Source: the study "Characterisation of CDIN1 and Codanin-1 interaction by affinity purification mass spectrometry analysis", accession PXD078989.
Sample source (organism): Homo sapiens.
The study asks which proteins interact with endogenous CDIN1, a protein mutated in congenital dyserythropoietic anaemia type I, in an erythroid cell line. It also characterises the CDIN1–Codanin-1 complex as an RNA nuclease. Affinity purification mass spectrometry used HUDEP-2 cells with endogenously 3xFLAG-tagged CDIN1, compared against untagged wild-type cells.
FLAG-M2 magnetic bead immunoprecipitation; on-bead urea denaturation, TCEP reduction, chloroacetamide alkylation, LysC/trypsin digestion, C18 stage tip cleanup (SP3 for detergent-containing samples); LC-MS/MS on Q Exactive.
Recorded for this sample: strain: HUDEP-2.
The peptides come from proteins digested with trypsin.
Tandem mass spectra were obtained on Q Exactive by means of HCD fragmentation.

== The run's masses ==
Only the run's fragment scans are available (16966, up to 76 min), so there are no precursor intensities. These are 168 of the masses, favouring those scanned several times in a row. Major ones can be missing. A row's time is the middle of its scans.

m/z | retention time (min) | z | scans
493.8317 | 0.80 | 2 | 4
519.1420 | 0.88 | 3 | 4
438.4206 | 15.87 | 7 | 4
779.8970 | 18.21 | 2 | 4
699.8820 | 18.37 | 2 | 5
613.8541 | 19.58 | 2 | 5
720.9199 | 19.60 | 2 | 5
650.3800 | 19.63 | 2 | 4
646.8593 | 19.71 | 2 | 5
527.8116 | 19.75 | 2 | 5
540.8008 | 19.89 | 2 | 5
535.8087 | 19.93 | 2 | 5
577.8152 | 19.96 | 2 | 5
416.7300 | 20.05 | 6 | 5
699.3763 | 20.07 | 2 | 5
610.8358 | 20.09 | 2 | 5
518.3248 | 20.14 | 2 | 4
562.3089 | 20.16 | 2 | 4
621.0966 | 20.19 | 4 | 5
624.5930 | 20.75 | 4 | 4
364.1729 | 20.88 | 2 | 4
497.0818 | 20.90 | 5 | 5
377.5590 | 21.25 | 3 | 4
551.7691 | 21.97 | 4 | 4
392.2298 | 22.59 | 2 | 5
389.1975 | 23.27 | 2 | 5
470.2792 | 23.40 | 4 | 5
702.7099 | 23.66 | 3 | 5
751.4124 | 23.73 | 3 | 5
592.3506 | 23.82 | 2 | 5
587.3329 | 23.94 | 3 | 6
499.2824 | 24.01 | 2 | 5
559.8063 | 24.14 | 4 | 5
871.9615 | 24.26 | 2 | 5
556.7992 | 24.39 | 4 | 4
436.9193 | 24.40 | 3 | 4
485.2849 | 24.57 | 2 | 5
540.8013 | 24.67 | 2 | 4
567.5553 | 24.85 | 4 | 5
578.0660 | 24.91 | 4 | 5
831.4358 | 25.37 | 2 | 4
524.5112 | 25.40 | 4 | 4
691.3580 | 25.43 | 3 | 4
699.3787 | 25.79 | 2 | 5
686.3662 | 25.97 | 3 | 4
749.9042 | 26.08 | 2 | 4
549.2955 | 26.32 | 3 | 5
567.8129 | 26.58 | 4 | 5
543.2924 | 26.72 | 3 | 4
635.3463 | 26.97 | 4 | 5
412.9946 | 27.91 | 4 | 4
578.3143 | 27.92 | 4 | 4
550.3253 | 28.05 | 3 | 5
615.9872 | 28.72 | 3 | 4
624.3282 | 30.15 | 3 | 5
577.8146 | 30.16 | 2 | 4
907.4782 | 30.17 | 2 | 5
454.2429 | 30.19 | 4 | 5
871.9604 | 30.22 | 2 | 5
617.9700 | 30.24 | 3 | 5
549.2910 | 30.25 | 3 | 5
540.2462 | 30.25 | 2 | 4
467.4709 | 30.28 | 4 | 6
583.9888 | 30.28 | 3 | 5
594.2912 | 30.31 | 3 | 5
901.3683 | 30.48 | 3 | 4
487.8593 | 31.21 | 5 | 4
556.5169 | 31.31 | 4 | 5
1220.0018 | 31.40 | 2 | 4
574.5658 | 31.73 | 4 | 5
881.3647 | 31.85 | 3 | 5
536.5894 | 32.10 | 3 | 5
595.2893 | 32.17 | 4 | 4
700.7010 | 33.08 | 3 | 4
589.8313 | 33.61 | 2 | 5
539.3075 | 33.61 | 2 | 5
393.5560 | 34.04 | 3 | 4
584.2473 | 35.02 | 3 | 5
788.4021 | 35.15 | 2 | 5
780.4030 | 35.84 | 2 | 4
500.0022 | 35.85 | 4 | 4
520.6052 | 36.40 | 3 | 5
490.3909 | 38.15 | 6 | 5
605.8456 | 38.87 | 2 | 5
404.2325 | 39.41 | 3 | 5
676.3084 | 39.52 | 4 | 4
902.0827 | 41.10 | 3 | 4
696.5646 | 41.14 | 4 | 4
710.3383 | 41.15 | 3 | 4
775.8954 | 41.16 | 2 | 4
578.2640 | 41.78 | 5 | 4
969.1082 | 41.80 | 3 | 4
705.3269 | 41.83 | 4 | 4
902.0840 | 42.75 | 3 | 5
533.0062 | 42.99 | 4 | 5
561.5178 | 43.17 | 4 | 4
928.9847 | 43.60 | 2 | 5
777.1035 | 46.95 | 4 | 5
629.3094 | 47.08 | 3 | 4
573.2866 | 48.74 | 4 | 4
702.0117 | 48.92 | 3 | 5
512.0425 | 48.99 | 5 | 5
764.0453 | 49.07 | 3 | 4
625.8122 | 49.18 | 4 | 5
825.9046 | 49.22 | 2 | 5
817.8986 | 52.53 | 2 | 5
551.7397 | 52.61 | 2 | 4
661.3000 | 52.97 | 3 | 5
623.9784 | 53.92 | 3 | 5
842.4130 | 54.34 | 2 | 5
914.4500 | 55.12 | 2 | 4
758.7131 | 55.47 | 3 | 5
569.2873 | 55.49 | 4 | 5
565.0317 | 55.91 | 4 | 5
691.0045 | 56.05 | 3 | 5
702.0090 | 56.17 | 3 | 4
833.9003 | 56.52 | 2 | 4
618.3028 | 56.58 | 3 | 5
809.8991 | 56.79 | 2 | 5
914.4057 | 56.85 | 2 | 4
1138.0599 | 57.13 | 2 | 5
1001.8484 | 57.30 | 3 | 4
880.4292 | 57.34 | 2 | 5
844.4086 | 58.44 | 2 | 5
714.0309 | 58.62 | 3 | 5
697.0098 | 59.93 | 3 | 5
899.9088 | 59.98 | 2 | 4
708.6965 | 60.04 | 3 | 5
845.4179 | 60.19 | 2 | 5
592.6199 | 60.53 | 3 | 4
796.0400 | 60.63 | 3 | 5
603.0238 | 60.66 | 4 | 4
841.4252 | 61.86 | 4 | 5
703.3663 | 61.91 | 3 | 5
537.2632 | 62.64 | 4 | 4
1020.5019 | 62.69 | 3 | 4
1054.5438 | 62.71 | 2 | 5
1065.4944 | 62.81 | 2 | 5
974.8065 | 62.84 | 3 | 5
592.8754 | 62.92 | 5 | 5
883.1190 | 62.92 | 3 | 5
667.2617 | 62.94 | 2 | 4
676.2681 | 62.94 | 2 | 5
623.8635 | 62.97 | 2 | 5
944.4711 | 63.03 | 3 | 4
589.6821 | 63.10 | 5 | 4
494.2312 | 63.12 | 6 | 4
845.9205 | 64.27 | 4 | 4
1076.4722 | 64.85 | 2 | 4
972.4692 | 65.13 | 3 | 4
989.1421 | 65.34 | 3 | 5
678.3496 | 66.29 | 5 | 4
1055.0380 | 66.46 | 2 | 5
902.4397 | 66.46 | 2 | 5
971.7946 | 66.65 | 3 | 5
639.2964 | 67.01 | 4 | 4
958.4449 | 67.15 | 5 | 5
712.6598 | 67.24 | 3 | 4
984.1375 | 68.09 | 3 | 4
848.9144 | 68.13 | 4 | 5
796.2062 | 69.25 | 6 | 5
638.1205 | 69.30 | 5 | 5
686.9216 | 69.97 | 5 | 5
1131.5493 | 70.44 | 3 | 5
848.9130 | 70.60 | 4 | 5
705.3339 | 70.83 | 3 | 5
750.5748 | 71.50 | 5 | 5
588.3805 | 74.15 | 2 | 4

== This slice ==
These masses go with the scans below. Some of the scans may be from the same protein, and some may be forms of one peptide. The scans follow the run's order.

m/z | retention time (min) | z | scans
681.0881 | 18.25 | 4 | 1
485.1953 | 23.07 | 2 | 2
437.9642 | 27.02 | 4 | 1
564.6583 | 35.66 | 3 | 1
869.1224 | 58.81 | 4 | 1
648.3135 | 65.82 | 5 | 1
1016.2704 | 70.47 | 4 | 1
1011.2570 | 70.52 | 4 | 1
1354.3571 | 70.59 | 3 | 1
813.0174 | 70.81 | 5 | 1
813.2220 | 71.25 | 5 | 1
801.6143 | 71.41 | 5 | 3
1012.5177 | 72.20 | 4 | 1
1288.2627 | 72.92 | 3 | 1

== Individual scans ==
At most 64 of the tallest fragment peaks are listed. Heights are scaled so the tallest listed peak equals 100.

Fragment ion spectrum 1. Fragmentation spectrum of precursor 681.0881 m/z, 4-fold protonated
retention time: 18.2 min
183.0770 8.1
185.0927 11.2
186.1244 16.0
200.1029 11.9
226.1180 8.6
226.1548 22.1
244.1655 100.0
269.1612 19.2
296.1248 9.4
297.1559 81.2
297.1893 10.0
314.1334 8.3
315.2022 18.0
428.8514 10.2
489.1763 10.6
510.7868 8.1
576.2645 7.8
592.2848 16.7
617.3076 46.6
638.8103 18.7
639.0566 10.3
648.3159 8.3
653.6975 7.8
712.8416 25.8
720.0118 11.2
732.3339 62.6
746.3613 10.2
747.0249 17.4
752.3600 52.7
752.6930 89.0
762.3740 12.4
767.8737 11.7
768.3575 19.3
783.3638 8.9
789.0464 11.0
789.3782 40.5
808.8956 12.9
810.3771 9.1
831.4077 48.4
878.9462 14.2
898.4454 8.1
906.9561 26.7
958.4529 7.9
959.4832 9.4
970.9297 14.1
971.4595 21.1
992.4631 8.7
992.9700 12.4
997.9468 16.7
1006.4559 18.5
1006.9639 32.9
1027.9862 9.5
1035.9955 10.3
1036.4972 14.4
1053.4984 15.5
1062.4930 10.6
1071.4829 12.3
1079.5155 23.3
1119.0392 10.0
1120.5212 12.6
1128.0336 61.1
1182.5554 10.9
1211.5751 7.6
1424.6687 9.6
Candidate: VAPAQPSEEGPGRKDENKVDGMNAPK
Certainty: almost certain, 99%
Competing matches: none found
Explained peaks: 185.0927 internal-PS | 200.1029 internal-AQ | 226.1180 internal-QP | 226.1548 y(2)-H2O | 244.1655 y(2) | 296.1248 internal-PSE-H2O | 297.1559 internal-PAQ | 297.1893 y(3)-H2O | 314.1334 internal-PSE | 315.2022 y(3) | 617.3076 y(6) | 638.8103 b(13)^2+ | 720.0118 y(20)^3+ | 732.3339 y(7) | 752.3600 y(21)^3+ | 752.6930 y(21)^3+ M+1 | 762.3740 b(8)-H2O | 831.4077 y(8) | 898.4454 y(17)-NH3^2+ | 906.9561 y(17)^2+ | 959.4832 y(9) | 971.4595 y(18)^2+ | 1035.9955 y(19)^2+ | 1036.4972 y(19)^2+ M+1 | 1079.5155 y(20)^2+ | 1119.0392 y(21)-H2O^2+ | 1120.5212 b(12) | 1128.0336 y(21)^2+

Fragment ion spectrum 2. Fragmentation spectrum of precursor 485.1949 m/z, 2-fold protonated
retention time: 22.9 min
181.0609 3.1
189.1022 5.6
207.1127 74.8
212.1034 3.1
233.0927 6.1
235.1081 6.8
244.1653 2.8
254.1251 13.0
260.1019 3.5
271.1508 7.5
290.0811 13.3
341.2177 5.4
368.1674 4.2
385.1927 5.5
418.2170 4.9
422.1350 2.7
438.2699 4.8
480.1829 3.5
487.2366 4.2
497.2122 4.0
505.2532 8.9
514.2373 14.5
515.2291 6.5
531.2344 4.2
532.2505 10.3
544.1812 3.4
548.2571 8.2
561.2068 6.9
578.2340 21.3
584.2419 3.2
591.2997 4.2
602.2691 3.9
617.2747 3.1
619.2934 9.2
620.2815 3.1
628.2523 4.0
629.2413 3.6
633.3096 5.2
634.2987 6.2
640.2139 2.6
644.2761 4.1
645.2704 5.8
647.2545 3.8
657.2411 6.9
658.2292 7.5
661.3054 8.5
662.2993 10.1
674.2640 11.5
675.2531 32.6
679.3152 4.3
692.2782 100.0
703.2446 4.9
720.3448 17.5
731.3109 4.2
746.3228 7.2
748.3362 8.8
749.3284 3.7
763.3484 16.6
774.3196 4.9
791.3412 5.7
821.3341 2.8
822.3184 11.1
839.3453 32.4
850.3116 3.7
Candidate: [Carbamyl]-SFNRNEC[Carbamidomethyl]
Certainty: highly likely, 90%
Competing matches: none found
Explained peaks: 260.1019 b(2)-H2O | 271.1508 internal-NR | 290.0811 y(2)-H2O | 385.1927 internal-NRN | 418.2170 internal-FNR | 422.1350 y(3) | 514.2373 internal-NRNE | 531.2344 b(4)-NH3 | 548.2571 b(4) | 561.2068 y(4)-NH3 | 578.2340 y(4) | 645.2704 b(5)-NH3 | 662.2993 b(5) | 674.2640 y(5)-H2O | 675.2531 y(5)-NH3 | 692.2782 y(5) | 763.3484 a(6) | 774.3196 b(6)-NH3 | 791.3412 b(6) | 821.3341 y(6)-H2O | 822.3184 y(6)-NH3 | 839.3453 y(6)

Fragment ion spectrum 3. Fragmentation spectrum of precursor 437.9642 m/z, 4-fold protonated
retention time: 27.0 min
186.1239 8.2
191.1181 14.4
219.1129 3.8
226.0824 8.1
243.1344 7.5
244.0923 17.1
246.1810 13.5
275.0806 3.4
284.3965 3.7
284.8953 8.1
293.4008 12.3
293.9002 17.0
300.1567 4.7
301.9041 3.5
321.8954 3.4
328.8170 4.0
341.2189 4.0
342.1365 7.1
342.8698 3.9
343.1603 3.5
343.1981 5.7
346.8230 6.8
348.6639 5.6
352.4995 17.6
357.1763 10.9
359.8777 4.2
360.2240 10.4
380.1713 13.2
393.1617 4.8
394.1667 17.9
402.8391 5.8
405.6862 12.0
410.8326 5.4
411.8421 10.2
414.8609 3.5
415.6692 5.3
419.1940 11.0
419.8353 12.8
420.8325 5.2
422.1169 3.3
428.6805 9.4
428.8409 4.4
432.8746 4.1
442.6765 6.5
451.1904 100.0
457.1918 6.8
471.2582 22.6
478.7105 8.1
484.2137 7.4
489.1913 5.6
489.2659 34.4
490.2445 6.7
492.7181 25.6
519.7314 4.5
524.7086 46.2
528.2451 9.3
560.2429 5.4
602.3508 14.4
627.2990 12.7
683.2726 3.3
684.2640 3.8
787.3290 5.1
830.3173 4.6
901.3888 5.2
Candidate: AFDRHC[Carbamidomethyl]NM[Oxidation]VLENVK
Certainty: almost certain, 99%
Competing matches: none found
Explained peaks: 191.1181 a(2) | 219.1129 b(2) | 226.0824 internal-EN-H2O | 243.1344 internal-LE | 244.0923 internal-EN | 246.1810 y(2) | 275.0806 internal-C[Carbamidomethyl]N | 343.1603 internal-ENV | 343.1981 y(3)-NH3 | 357.1763 internal-LEN | 360.2240 y(3) | 394.1667 b(6)^2+ | 422.1169 internal-C[Carbamidomethyl]NM[Oxidation] | 442.6765 b(7)-NH3^2+ | 451.1904 b(7)^2+ | 471.2582 y(4)-H2O | 489.2659 y(4) | 490.2445 b(4) | 524.7086 b(8)^2+ | 602.3508 y(5) | 627.2990 b(5) | 787.3290 b(6)

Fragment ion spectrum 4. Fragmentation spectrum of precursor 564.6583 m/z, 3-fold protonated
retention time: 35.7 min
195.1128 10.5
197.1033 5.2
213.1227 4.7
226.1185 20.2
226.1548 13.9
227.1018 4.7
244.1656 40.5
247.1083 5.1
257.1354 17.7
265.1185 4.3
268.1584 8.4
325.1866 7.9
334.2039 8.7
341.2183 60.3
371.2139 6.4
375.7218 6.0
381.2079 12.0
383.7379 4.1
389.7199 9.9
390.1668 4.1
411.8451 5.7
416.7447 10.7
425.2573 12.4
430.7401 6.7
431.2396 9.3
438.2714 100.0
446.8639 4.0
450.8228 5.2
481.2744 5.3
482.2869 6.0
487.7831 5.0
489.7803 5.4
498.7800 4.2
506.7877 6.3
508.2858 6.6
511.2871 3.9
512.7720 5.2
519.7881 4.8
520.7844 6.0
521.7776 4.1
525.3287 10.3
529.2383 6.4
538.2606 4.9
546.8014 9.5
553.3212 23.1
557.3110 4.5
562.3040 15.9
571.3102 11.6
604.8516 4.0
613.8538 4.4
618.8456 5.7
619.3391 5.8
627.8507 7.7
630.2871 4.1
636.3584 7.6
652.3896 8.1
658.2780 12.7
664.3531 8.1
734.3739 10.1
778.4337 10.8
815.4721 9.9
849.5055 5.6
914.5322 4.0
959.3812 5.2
Candidate: [Carbamyl]-GRPKAPQVYTIPPPK
Certainty: highly likely, 85%
Competing matches: none found
Explained peaks: 195.1128 internal-PP | 226.1185 internal-PQ | 226.1548 y(2)-H2O | 244.1656 y(2) | 247.1083 internal-YT-H2O | 257.1354 b(2) | 265.1185 internal-YT | 268.1584 b(5)-H2O^2+ | 325.1866 internal-PQV | 341.2183 y(3) | 381.2079 b(7)-NH3^2+ | 389.7199 b(7)^2+ | 430.7401 b(8)-NH3^2+ | 438.2714 y(4) | 482.2869 b(4) | 520.7844 b(9)^2+ | 525.3287 a(5) | 553.3212 b(5) | 562.3040 b(10)-H2O^2+ | 571.3102 b(10)^2+ | 618.8456 b(11)-H2O^2+ | 619.3391 b(11)-NH3^2+ | 627.8507 b(11)^2+ | 778.4337 b(7) | 815.4721 y(7) | 914.5322 y(8)

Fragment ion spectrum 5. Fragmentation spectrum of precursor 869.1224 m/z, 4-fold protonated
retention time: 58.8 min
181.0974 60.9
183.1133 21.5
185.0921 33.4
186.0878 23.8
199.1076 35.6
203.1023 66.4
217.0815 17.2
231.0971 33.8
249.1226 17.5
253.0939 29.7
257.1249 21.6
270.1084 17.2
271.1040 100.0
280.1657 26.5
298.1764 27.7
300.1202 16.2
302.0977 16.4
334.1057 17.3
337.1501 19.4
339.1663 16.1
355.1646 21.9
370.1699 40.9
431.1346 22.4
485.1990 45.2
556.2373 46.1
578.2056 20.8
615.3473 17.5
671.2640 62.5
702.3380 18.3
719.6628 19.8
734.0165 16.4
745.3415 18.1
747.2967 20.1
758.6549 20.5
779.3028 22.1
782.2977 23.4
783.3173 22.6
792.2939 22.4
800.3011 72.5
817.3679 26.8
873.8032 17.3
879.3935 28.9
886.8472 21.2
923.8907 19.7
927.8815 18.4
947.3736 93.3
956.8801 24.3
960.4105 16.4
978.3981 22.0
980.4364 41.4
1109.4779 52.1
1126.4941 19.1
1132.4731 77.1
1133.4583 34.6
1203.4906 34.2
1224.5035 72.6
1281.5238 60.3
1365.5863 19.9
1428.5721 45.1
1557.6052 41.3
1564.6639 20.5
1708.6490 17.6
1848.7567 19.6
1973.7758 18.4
Candidate: TEDSIRDYEDGM[Oxidation]EVDTTPTVAGQFEDADVDH
Certainty: almost certain, 99%
Competing matches: none found
Explained peaks: 181.0974 internal-TP-H2O | 186.0878 internal-GQ | 199.1076 internal-TP | 203.1023 a(2) | 217.0815 internal-DT | 231.0971 b(2) | 253.0939 y(2)-H2O | 257.1249 internal-AGQ | 271.1040 y(2) | 280.1657 internal-PTV-H2O | 298.1764 internal-PTV | 302.0977 internal-EDG | 334.1057 internal-GM[Oxidation]E | 370.1699 y(3) | 485.1990 y(4) | 556.2373 y(5) | 671.2640 y(6) | 702.3380 b(6) | 779.3028 b(13)^2+ | 782.2977 y(7)-H2O | 800.3011 y(7) | 817.3679 b(7) | 927.8815 b(16)-H2O^2+ | 947.3736 y(8) | 978.3981 b(17)-H2O^2+ | 980.4364 b(8) | 1109.4779 b(9) | 1203.4906 y(11) | 1224.5035 b(10) | 1281.5238 b(11) | 1428.5721 b(12) | 1557.6052 b(13) | 1564.6639 y(28)^2+ | 1973.7758 b(17)

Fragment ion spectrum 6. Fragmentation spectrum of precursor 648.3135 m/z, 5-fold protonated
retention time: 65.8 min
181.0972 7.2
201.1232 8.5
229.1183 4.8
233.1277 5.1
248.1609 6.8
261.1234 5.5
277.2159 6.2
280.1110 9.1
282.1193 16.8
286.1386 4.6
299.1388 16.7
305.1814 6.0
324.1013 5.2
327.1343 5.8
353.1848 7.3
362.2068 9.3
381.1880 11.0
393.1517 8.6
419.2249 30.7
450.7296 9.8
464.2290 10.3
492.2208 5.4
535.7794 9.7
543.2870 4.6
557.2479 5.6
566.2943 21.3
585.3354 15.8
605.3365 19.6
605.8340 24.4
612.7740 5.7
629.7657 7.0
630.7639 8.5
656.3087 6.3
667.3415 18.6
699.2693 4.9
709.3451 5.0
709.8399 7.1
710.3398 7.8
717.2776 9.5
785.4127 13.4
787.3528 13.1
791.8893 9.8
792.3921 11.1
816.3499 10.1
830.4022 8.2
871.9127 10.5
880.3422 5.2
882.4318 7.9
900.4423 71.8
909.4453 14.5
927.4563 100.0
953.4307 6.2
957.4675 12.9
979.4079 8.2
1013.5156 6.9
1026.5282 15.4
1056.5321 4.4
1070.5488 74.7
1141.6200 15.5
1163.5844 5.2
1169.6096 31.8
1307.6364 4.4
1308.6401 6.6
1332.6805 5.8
Candidate: ISRVEAEDVGVYYC[Carbamidomethyl]AN[Deamidated]LQELPYTFGGGTK
Certainty: about even, 60%
Competing matches: ISRVEAEDVGVYYC[Carbamidomethyl]ANLQ[Deamidated]ELPYTFGGGTK, less likely, 15%; ISRVEAEDVGVYYC[Carbamidomethyl]ANLQELPYTFGGGTK via the M+1 peak, less likely, 15%
Deamidation and a 13C precursor both add about 1 Da.
Explained peaks for the first candidate: 201.1232 b(2) | 229.1183 internal-VE | 233.1277 internal-PY-CO | 248.1609 y(2) | 261.1234 internal-PY | 299.1388 internal-YY-CO | 305.1814 y(3) | 324.1013 internal-YC[Carbamidomethyl] | 327.1343 internal-YY | 362.2068 y(4) | 419.2249 y(5) | 450.7296 b(8)^2+ | 464.2290 y(9)^2+ | 566.2943 y(6) | 585.3354 b(5) | 667.3415 y(7) | 785.4127 b(7) | 830.4022 y(8) | 882.4318 b(8)-H2O | 900.4423 b(8) | 909.4453 y(9)-H2O | 927.4563 y(9) | 1056.5321 b(10)

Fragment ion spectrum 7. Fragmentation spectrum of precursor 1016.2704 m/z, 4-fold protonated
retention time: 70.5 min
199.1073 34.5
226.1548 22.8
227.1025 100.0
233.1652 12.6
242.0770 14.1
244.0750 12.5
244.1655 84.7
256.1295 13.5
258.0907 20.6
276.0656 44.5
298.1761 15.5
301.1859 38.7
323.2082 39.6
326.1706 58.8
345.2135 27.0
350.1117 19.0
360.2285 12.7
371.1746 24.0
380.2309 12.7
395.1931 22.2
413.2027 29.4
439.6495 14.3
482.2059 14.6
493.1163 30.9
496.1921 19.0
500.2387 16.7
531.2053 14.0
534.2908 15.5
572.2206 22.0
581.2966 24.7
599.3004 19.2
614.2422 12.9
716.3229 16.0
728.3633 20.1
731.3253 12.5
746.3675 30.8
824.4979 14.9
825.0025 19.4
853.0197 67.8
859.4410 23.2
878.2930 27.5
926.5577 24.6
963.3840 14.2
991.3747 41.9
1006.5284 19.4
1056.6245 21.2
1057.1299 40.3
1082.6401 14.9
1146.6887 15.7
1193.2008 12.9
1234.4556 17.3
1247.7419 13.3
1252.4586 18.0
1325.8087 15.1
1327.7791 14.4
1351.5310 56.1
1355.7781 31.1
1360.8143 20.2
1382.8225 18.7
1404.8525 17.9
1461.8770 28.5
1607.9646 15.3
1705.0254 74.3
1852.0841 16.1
Candidate: unassigned

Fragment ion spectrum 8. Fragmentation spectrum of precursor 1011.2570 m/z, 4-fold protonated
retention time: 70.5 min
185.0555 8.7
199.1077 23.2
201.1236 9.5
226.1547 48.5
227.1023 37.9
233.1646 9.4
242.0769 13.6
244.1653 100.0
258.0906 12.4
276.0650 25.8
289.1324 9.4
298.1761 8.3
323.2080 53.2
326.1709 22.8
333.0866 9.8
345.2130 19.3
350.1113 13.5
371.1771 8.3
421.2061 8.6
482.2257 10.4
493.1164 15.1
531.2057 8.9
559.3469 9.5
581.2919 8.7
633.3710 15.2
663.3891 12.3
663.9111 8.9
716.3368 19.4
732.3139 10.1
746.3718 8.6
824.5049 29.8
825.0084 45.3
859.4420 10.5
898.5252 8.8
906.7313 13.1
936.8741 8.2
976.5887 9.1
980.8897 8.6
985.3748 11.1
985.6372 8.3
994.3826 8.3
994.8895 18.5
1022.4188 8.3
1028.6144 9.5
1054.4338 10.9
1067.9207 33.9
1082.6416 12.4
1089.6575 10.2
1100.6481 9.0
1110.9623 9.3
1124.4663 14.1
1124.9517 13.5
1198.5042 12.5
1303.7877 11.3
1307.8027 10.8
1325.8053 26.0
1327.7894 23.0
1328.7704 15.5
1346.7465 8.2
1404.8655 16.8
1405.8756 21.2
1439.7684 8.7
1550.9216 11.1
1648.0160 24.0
Candidate: DC[Carbamidomethyl]GC[Carbamidomethyl]KPC[Carbamidomethyl]IC[Carbamidomethyl]TVPEVSSVFIFPPKPKDVLTITLTPK with a potassium ion in place of a proton (+37.956 Da) (unlocalised)
Certainty: about even, 40%
Competing matches: none found
Explained peaks: 226.1547 y(2)-H2O | 244.1653 y(2) | 276.0650 b(2) | 298.1761 internal-TVP | 323.2080 internal-PPK | 333.0866 b(3) | 345.2130 y(3) | 371.1771 internal-PC[Carbamidomethyl]I | 421.2061 internal-SSVF | 493.1164 b(4) | 531.2057 internal-PC[Carbamidomethyl]IC[Carbamidomethyl] | 559.3469 y(5) | 824.5049 y(15)^2+ | 825.0084 y(15)^2+ M+1 | 985.3748 b(17)-H2O^2+ | 985.6372 y(9) | 994.3826 b(17)^2+ | 994.8895 b(17)^2+ M+1 | 1067.9207 b(18)^2+ | 1082.6416 y(10)-H2O | 1100.6481 y(10) | 1124.4663 b(19)^2+ | 1307.8027 y(12)-H2O | 1325.8053 y(12) | 1648.0160 y(15)

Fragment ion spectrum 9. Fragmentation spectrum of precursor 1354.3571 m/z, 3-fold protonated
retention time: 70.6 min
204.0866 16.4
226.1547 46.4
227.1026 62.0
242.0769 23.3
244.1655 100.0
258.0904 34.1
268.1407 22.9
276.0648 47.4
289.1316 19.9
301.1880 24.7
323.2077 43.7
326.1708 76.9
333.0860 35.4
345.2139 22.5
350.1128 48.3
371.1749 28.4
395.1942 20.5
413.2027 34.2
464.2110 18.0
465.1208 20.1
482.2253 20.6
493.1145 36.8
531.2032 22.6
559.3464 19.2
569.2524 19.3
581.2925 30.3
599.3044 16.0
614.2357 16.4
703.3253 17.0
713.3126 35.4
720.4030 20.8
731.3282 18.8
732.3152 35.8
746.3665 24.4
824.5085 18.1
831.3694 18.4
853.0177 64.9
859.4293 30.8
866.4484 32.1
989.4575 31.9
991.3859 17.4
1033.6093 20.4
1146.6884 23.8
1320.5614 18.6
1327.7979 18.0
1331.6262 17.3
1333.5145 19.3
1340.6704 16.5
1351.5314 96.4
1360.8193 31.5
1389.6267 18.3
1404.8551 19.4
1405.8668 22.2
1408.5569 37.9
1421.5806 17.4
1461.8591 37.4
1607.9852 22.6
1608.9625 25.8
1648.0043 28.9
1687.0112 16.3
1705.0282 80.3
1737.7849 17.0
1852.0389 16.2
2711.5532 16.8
Candidate: DC[Carbamidomethyl]GC[Carbamidomethyl]KPC[Carbamidomethyl]IC[Carbamidomethyl]TVPEVSSVFIFPPKPK[Carbamidomethyl]DVLTITLTPK
Certainty: less likely, 20%
Competing matches: DC[Carbamidomethyl]GC[Carbamidomethyl]KPC[Carbamidomethyl]IC[Carbamidomethyl]TVPEVSSVFIFPPK[Carbamidomethyl]PKDVLTITLTPK, less likely, 15%
The fragments leave the site open.
Explained peaks for the first candidate: 226.1547 y(2)-H2O | 244.1655 y(2) | 276.0648 b(2) | 323.2077 internal-PPK | 326.1708 internal-VPE | 333.0860 b(3) | 345.2139 y(3) | 371.1749 internal-PC[Carbamidomethyl]I | 413.2027 internal-PEVS | 465.1208 a(4) | 493.1145 b(4) | 531.2032 internal-PC[Carbamidomethyl]IC[Carbamidomethyl] | 559.3464 y(5) | 599.3044 internal-PEVSSV | 720.4030 internal-PPKPK[Carbamidomethyl]D | 853.0177 y(15)^2+ | 991.3859 b(8) | 1331.6262 b(23)-NH3^2+ | 1333.5145 b(11)-H2O | 1351.5314 b(11) | 1607.9852 y(14) | 1687.0112 y(15)-H2O | 1705.0282 y(15)

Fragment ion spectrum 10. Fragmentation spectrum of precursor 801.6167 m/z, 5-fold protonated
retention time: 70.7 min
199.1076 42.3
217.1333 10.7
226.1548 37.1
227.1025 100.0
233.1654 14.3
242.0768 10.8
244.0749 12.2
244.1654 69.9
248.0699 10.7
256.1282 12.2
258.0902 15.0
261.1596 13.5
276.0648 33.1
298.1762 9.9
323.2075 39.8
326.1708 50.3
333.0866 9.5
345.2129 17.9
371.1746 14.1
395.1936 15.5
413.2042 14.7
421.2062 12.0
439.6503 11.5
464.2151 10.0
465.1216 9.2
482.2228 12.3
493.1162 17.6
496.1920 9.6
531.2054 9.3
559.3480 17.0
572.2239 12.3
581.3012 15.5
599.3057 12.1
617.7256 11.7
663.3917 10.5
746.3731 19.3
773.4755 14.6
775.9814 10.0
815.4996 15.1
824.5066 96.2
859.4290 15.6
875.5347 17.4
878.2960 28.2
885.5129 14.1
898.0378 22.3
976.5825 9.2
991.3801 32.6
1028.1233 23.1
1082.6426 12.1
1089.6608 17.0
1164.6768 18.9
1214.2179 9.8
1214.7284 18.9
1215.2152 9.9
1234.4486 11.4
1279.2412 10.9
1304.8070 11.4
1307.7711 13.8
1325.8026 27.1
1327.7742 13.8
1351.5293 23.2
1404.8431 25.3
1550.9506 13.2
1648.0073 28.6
Candidate: DC[Carbamidomethyl]GC[Carbamidomethyl]KPC[Carbamidomethyl]IC[Carbamidomethyl]TVPEVSSVFIFPPKPKDVLTITLTPK
Certainty: almost certain, 99%
Competing matches: none found
Explained peaks: 199.1076 internal-TP | 226.1548 y(2)-H2O | 227.1025 internal-PE | 233.1654 internal-FI-CO | 244.1654 y(2) | 248.0699 a(2) | 258.0902 internal-PC[Carbamidomethyl] | 261.1596 internal-FI | 276.0648 b(2) | 298.1762 internal-TVP | 323.2075 internal-PPK | 326.1708 internal-VPE | 333.0866 b(3) | 345.2129 y(3) | 371.1746 internal-PC[Carbamidomethyl]I | 413.2042 internal-PEVS | 421.2062 internal-SSVF | 439.6503 b(7)^2+ | 465.1216 a(4) | 493.1162 b(4) | 496.1920 b(8)^2+ | 531.2054 internal-PC[Carbamidomethyl]IC[Carbamidomethyl] | 559.3480 y(5) | 599.3057 internal-PEVSSV | 617.7256 b(10)-H2O^2+ | 773.4755 y(7) | 775.9814 y(14)^2+ | 815.4996 y(15)-H2O^2+ | 824.5066 y(15)^2+ | 878.2960 b(7) | 898.0378 y(16)^2+ | 991.3801 b(8) | 1028.1233 y(18)^2+ | 1082.6426 y(10)-H2O | 1164.6768 y(21)^2+ | 1214.2179 y(22)^2+ | 1214.7284 y(22)^2+ M+1 | 1234.4486 b(10)-H2O | 1325.8026 y(12) | 1351.5293 b(11) | 1550.9506 y(14) | 1648.0073 y(15)

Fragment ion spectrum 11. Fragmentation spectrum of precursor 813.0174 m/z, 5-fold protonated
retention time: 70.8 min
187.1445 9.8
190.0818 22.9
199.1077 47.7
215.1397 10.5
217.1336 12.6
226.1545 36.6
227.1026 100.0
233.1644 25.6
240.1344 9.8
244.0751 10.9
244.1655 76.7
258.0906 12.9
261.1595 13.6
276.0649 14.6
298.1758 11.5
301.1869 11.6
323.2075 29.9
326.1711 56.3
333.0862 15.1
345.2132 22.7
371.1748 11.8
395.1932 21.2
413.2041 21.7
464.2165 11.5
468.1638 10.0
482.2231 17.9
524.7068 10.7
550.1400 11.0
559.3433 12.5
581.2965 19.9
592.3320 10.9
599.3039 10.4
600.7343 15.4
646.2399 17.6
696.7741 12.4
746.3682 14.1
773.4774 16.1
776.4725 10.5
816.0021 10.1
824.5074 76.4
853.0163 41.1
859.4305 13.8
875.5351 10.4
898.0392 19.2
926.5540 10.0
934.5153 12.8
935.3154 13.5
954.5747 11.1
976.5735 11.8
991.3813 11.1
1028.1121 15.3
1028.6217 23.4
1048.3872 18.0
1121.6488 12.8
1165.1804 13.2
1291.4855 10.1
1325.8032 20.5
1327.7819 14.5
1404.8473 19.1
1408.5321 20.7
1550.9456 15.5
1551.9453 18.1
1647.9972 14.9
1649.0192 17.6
Candidate: [Carbamidomethyl]-DC[Carbamidomethyl]GC[Carbamidomethyl]KPC[Carbamidomethyl]IC[Carbamidomethyl]TVPEVSSVFIFPPKPKDVLTITLTPK
Certainty: less likely, 30%
Competing matches: DC[Carbamidomethyl]GC[Carbamidomethyl]K[Carbamidomethyl]PC[Carbamidomethyl]IC[Carbamidomethyl]TVPEVSSVFIFPPKPKDVLTITLTPK, less likely, 10%
The fragments leave the site open.
Explained peaks for the first candidate: 226.1545 y(2)-H2O | 244.1655 y(2) | 298.1758 internal-TVP | 323.2075 internal-PPK | 326.1711 internal-VPE | 333.0862 b(2) | 345.2132 y(3) | 371.1748 internal-PC[Carbamidomethyl]I | 413.2041 internal-PEVS | 468.1638 b(7)^2+ | 524.7068 b(8)^2+ | 550.1400 b(4) | 559.3433 y(5) | 599.3039 internal-PEVSSV | 646.2399 b(10)-H2O^2+ | 773.4774 y(7) | 816.0021 y(15)-NH3^2+ | 824.5074 y(15)^2+ | 898.0392 y(16)^2+ | 935.3154 b(7) | 954.5747 y(17)^2+ | 1028.1121 y(18)^2+ | 1028.6217 y(18)^2+ M+1 | 1048.3872 b(8) | 1291.4855 b(10)-H2O | 1325.8032 y(12) | 1408.5321 b(11) | 1550.9456 y(14) | 1551.9453 y(14) M+1 | 1647.9972 y(15)

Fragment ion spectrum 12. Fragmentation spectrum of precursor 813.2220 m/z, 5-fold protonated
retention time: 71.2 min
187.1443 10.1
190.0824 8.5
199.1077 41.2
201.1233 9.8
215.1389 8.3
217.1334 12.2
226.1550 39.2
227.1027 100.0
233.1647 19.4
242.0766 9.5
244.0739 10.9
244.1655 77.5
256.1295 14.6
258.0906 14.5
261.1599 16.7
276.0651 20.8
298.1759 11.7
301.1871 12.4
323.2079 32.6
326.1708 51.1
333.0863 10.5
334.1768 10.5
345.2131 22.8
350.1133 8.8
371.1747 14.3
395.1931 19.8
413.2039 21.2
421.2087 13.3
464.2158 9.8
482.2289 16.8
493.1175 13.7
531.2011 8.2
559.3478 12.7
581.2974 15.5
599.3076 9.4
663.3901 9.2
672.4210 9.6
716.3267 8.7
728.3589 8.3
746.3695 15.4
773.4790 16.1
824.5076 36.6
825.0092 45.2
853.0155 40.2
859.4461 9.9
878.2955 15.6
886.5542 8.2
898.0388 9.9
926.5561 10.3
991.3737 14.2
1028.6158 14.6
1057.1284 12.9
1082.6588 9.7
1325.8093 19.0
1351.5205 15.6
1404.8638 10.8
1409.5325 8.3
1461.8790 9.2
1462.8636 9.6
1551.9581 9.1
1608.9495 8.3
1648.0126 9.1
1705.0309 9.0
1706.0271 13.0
Candidate: no peptide assigned

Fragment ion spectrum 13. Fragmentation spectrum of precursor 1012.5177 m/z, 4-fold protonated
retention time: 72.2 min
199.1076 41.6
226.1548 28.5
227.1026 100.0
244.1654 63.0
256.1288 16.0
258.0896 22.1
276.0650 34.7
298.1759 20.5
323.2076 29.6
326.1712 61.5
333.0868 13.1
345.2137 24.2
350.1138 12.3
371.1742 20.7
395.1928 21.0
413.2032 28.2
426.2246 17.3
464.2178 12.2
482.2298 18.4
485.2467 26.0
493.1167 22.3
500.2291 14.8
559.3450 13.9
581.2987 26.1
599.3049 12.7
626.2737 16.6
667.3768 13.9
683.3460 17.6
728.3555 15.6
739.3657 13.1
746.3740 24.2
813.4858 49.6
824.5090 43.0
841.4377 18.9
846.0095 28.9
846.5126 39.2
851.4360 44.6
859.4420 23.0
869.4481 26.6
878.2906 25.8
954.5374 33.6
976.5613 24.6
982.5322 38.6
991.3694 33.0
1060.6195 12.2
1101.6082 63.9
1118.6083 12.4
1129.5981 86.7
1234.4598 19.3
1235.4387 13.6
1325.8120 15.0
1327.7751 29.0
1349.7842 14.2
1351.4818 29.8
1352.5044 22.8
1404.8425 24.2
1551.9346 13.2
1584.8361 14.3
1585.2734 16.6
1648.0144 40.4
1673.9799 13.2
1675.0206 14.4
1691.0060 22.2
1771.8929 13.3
Candidate: unassigned

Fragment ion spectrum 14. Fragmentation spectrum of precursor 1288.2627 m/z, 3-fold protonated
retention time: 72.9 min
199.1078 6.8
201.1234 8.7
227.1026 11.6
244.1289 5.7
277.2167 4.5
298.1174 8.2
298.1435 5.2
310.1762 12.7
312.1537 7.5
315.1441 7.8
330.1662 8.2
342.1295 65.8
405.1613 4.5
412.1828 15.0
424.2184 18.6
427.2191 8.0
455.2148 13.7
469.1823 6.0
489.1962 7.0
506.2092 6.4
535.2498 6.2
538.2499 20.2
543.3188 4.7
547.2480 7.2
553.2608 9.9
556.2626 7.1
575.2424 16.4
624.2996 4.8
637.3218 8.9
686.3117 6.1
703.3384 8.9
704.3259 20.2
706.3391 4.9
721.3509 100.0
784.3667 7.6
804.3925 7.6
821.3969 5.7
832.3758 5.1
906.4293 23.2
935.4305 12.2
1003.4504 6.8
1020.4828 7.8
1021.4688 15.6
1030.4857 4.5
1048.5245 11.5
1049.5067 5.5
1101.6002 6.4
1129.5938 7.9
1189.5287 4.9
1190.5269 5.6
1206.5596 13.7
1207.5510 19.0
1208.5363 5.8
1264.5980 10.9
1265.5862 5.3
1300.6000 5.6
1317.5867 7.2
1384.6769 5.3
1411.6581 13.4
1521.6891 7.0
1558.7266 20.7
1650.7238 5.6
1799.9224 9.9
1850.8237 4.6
Candidate: DKVSLTC[Carbamidomethyl]MITDFFPEDITVEWQWN[Deamidated]GQPAENYK
Certainty: highly likely, 85%
Competing matches: DKVSLTC[Carbamidomethyl]MITDFFPEDITVEWQ[Deamidated]WNGQPAENYK, less likely, 5%
The fragments leave the site open.
Explained peaks for the first candidate: 201.1234 internal-SL | 227.1026 b(2)-NH3 | 244.1289 b(2) | 310.1762 y(2) | 312.1537 internal-ITD-H2O | 315.1441 internal-WQ | 330.1662 internal-ITD | 342.1295 internal-PED | 405.1613 internal-C[Carbamidomethyl]MI | 412.1828 internal-PAEN | 424.2184 y(3) | 455.2148 internal-PEDI | 489.1962 internal-FPED | 506.2092 internal-LTC[Carbamidomethyl]M | 535.2498 y(4)-H2O | 543.3188 b(5) | 553.2608 y(4) | 556.2626 internal-PEDIT | 575.2424 internal-PAENY | 624.2996 y(5) | 703.3384 y(6)-H2O | 704.3259 y(6)-NH3 | 706.3391 b(12)^2+ | 721.3509 y(6) | 804.3925 b(7) | 832.3758 y(7)-NH3 | 906.4293 y(8) | 935.4305 b(8) | 1003.4504 y(9)-H2O | 1021.4688 y(9) | 1048.5245 b(9) | 1189.5287 y(10)-H2O | 1190.5269 y(10)-NH3 | 1207.5510 y(10) | 1264.5980 b(11) | 1317.5867 y(11)-H2O | 1411.6581 b(12) | 1521.6891 y(12) | 1558.7266 b(13) | 1650.7238 y(13) | 1850.8237 y(15)

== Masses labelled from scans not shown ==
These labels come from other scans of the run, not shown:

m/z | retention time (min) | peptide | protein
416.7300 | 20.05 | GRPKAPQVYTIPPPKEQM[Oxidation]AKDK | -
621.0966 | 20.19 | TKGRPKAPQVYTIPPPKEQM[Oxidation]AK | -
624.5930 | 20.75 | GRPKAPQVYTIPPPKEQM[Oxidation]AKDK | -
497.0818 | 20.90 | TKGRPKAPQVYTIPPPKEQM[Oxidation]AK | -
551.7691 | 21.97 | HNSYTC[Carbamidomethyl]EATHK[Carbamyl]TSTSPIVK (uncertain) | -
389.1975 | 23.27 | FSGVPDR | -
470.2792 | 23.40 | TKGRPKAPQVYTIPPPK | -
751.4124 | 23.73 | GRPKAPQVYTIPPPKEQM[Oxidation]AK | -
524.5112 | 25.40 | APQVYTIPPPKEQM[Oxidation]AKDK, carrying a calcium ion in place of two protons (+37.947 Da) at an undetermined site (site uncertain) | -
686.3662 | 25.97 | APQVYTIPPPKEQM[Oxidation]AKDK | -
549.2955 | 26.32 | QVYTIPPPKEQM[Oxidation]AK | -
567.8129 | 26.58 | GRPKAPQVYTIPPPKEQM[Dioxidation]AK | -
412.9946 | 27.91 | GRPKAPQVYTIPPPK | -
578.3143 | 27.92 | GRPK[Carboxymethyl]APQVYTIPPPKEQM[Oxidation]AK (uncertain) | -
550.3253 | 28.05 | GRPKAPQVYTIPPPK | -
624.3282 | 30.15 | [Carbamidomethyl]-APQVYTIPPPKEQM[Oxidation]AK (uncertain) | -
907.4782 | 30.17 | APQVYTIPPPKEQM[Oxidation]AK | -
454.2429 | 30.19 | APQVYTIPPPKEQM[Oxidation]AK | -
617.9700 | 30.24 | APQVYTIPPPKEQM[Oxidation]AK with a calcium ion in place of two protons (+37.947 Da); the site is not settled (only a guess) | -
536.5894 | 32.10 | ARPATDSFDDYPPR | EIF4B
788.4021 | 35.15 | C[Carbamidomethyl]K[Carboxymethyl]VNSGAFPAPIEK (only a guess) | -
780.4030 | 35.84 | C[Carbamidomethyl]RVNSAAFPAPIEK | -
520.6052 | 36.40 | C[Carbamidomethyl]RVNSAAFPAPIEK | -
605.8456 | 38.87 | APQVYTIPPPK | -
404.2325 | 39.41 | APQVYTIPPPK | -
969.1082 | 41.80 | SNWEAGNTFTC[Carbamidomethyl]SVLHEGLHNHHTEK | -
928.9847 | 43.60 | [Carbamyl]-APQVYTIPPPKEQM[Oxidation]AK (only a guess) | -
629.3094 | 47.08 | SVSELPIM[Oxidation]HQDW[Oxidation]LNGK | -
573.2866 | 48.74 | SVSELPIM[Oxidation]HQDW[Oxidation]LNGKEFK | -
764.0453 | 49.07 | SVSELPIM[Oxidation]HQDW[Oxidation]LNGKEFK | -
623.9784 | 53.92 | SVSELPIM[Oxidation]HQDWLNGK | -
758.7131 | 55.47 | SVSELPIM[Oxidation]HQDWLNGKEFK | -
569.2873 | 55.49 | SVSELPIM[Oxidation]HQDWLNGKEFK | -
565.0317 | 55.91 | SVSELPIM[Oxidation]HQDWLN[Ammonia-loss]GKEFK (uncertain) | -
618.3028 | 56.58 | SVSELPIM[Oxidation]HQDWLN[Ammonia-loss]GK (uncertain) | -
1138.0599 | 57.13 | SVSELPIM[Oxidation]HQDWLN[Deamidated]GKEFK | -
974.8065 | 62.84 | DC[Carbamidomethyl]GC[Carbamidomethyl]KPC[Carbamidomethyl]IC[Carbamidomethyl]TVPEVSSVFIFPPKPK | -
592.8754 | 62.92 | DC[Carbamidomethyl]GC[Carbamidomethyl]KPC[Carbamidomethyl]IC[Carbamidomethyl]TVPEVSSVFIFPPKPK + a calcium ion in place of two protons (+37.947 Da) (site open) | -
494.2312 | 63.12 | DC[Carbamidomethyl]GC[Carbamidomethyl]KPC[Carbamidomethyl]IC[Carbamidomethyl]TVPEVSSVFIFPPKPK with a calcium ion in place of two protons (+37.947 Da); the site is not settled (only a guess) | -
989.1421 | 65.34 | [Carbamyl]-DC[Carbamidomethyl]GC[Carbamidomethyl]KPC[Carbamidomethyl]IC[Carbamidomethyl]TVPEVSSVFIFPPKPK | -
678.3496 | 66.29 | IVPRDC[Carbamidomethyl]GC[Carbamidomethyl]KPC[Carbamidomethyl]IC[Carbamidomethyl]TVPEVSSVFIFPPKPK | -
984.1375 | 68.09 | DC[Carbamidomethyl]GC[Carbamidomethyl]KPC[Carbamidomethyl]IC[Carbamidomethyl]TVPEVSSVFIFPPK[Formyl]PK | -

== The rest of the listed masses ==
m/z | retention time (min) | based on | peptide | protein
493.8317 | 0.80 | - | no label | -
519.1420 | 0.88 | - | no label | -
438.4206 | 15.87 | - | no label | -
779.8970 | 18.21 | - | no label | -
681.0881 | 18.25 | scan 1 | VAPAQPSEEGPGRKDENKVDGMNAPK | EIF4B
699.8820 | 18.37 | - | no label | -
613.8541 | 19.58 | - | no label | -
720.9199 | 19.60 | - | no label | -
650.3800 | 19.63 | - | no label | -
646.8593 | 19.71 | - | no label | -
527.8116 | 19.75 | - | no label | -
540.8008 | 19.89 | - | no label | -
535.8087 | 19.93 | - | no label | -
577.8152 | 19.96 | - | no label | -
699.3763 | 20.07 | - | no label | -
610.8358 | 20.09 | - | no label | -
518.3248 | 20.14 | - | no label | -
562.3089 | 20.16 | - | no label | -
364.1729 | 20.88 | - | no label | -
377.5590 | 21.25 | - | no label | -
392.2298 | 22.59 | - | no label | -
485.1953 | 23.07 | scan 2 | [Carbamyl]-SFNRNEC[Carbamidomethyl] | -
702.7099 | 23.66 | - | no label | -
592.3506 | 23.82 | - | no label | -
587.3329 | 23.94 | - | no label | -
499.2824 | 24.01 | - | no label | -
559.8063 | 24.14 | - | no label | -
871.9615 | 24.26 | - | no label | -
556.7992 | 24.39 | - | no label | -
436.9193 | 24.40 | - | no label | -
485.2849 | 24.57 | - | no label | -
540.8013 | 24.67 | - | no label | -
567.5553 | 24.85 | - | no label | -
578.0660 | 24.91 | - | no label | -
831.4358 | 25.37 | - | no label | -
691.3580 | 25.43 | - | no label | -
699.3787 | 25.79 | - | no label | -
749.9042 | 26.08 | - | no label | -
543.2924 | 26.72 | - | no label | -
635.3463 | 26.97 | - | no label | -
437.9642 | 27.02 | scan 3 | AFDRHC[Carbamidomethyl]NM[Oxidation]VLENVK | SNRPD2
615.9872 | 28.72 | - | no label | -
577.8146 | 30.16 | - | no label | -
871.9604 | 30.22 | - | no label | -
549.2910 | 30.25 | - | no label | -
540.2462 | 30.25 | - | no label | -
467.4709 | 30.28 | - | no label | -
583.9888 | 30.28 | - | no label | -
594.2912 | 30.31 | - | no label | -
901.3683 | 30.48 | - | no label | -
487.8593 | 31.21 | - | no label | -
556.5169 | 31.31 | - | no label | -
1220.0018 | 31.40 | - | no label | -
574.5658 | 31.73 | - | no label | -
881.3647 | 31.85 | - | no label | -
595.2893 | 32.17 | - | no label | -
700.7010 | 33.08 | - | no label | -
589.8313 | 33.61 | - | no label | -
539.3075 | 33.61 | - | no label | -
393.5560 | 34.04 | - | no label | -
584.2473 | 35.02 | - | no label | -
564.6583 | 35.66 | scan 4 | [Carbamyl]-GRPKAPQVYTIPPPK | -
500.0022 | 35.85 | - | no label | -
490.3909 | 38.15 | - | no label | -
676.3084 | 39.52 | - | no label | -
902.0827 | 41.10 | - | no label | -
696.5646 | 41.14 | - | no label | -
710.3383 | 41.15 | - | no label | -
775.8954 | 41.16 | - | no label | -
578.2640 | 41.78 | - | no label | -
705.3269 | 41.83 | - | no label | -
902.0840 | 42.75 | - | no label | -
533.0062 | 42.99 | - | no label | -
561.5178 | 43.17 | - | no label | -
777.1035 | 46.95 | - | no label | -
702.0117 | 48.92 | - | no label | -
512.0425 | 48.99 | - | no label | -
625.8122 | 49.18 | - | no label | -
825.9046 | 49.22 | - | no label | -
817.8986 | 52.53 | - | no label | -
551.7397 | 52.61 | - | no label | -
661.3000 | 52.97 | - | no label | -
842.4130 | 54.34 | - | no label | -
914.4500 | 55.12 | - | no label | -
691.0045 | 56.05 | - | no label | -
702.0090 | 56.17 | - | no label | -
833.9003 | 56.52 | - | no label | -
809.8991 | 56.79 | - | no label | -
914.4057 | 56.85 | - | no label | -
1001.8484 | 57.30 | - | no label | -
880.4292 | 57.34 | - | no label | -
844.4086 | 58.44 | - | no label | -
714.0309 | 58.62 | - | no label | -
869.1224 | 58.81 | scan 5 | TEDSIRDYEDGM[Oxidation]EVDTTPTVAGQFEDADVDH | CLNS1A
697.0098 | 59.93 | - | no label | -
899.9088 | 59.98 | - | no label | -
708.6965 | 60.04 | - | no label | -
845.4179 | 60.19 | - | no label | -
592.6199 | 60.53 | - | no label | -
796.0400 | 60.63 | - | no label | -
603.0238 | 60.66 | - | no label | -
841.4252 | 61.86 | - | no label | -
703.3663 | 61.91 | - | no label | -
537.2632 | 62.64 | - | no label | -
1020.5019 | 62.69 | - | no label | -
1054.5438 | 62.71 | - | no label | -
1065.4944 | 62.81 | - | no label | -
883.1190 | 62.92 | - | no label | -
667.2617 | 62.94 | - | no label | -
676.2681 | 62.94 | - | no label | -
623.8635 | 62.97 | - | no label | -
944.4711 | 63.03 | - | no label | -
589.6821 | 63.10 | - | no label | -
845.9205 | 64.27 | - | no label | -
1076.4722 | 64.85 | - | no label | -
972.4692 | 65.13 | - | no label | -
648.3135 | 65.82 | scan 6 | ISRVEAEDVGVYYC[Carbamidomethyl]AN[Deamidated]LQELPYTFGGGTK (uncertain) | -
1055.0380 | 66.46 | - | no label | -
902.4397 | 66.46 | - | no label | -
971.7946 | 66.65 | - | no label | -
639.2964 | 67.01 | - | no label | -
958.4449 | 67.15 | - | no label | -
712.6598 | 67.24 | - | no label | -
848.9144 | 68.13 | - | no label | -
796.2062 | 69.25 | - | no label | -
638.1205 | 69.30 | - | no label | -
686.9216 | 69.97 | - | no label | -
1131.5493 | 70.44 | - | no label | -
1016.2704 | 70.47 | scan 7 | no label | -
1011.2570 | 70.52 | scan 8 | DC[Carbamidomethyl]GC[Carbamidomethyl]KPC[Carbamidomethyl]IC[Carbamidomethyl]TVPEVSSVFIFPPKPKDVLTITLTPK + a potassium ion in place of a proton (+37.956 Da) (site open) (only a guess) | -
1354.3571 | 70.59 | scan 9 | DC[Carbamidomethyl]GC[Carbamidomethyl]KPC[Carbamidomethyl]IC[Carbamidomethyl]TVPEVSSVFIFPPKPK[Carbamidomethyl]DVLTITLTPK (only a guess) | -
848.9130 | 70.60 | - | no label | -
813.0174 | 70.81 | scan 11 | [Carbamidomethyl]-DC[Carbamidomethyl]GC[Carbamidomethyl]KPC[Carbamidomethyl]IC[Carbamidomethyl]TVPEVSSVFIFPPKPKDVLTITLTPK (only a guess) | -
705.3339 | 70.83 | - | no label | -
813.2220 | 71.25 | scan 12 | no label | -
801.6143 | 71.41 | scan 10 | DC[Carbamidomethyl]GC[Carbamidomethyl]KPC[Carbamidomethyl]IC[Carbamidomethyl]TVPEVSSVFIFPPKPKDVLTITLTPK | -
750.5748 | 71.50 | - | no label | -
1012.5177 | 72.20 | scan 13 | no label | -
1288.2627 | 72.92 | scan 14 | DKVSLTC[Carbamidomethyl]MITDFFPEDITVEWQWN[Deamidated]GQPAENYK (site uncertain) | -
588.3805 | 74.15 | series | likely a PEG-type polymer or detergent, one of a series with steps of C2H4O | -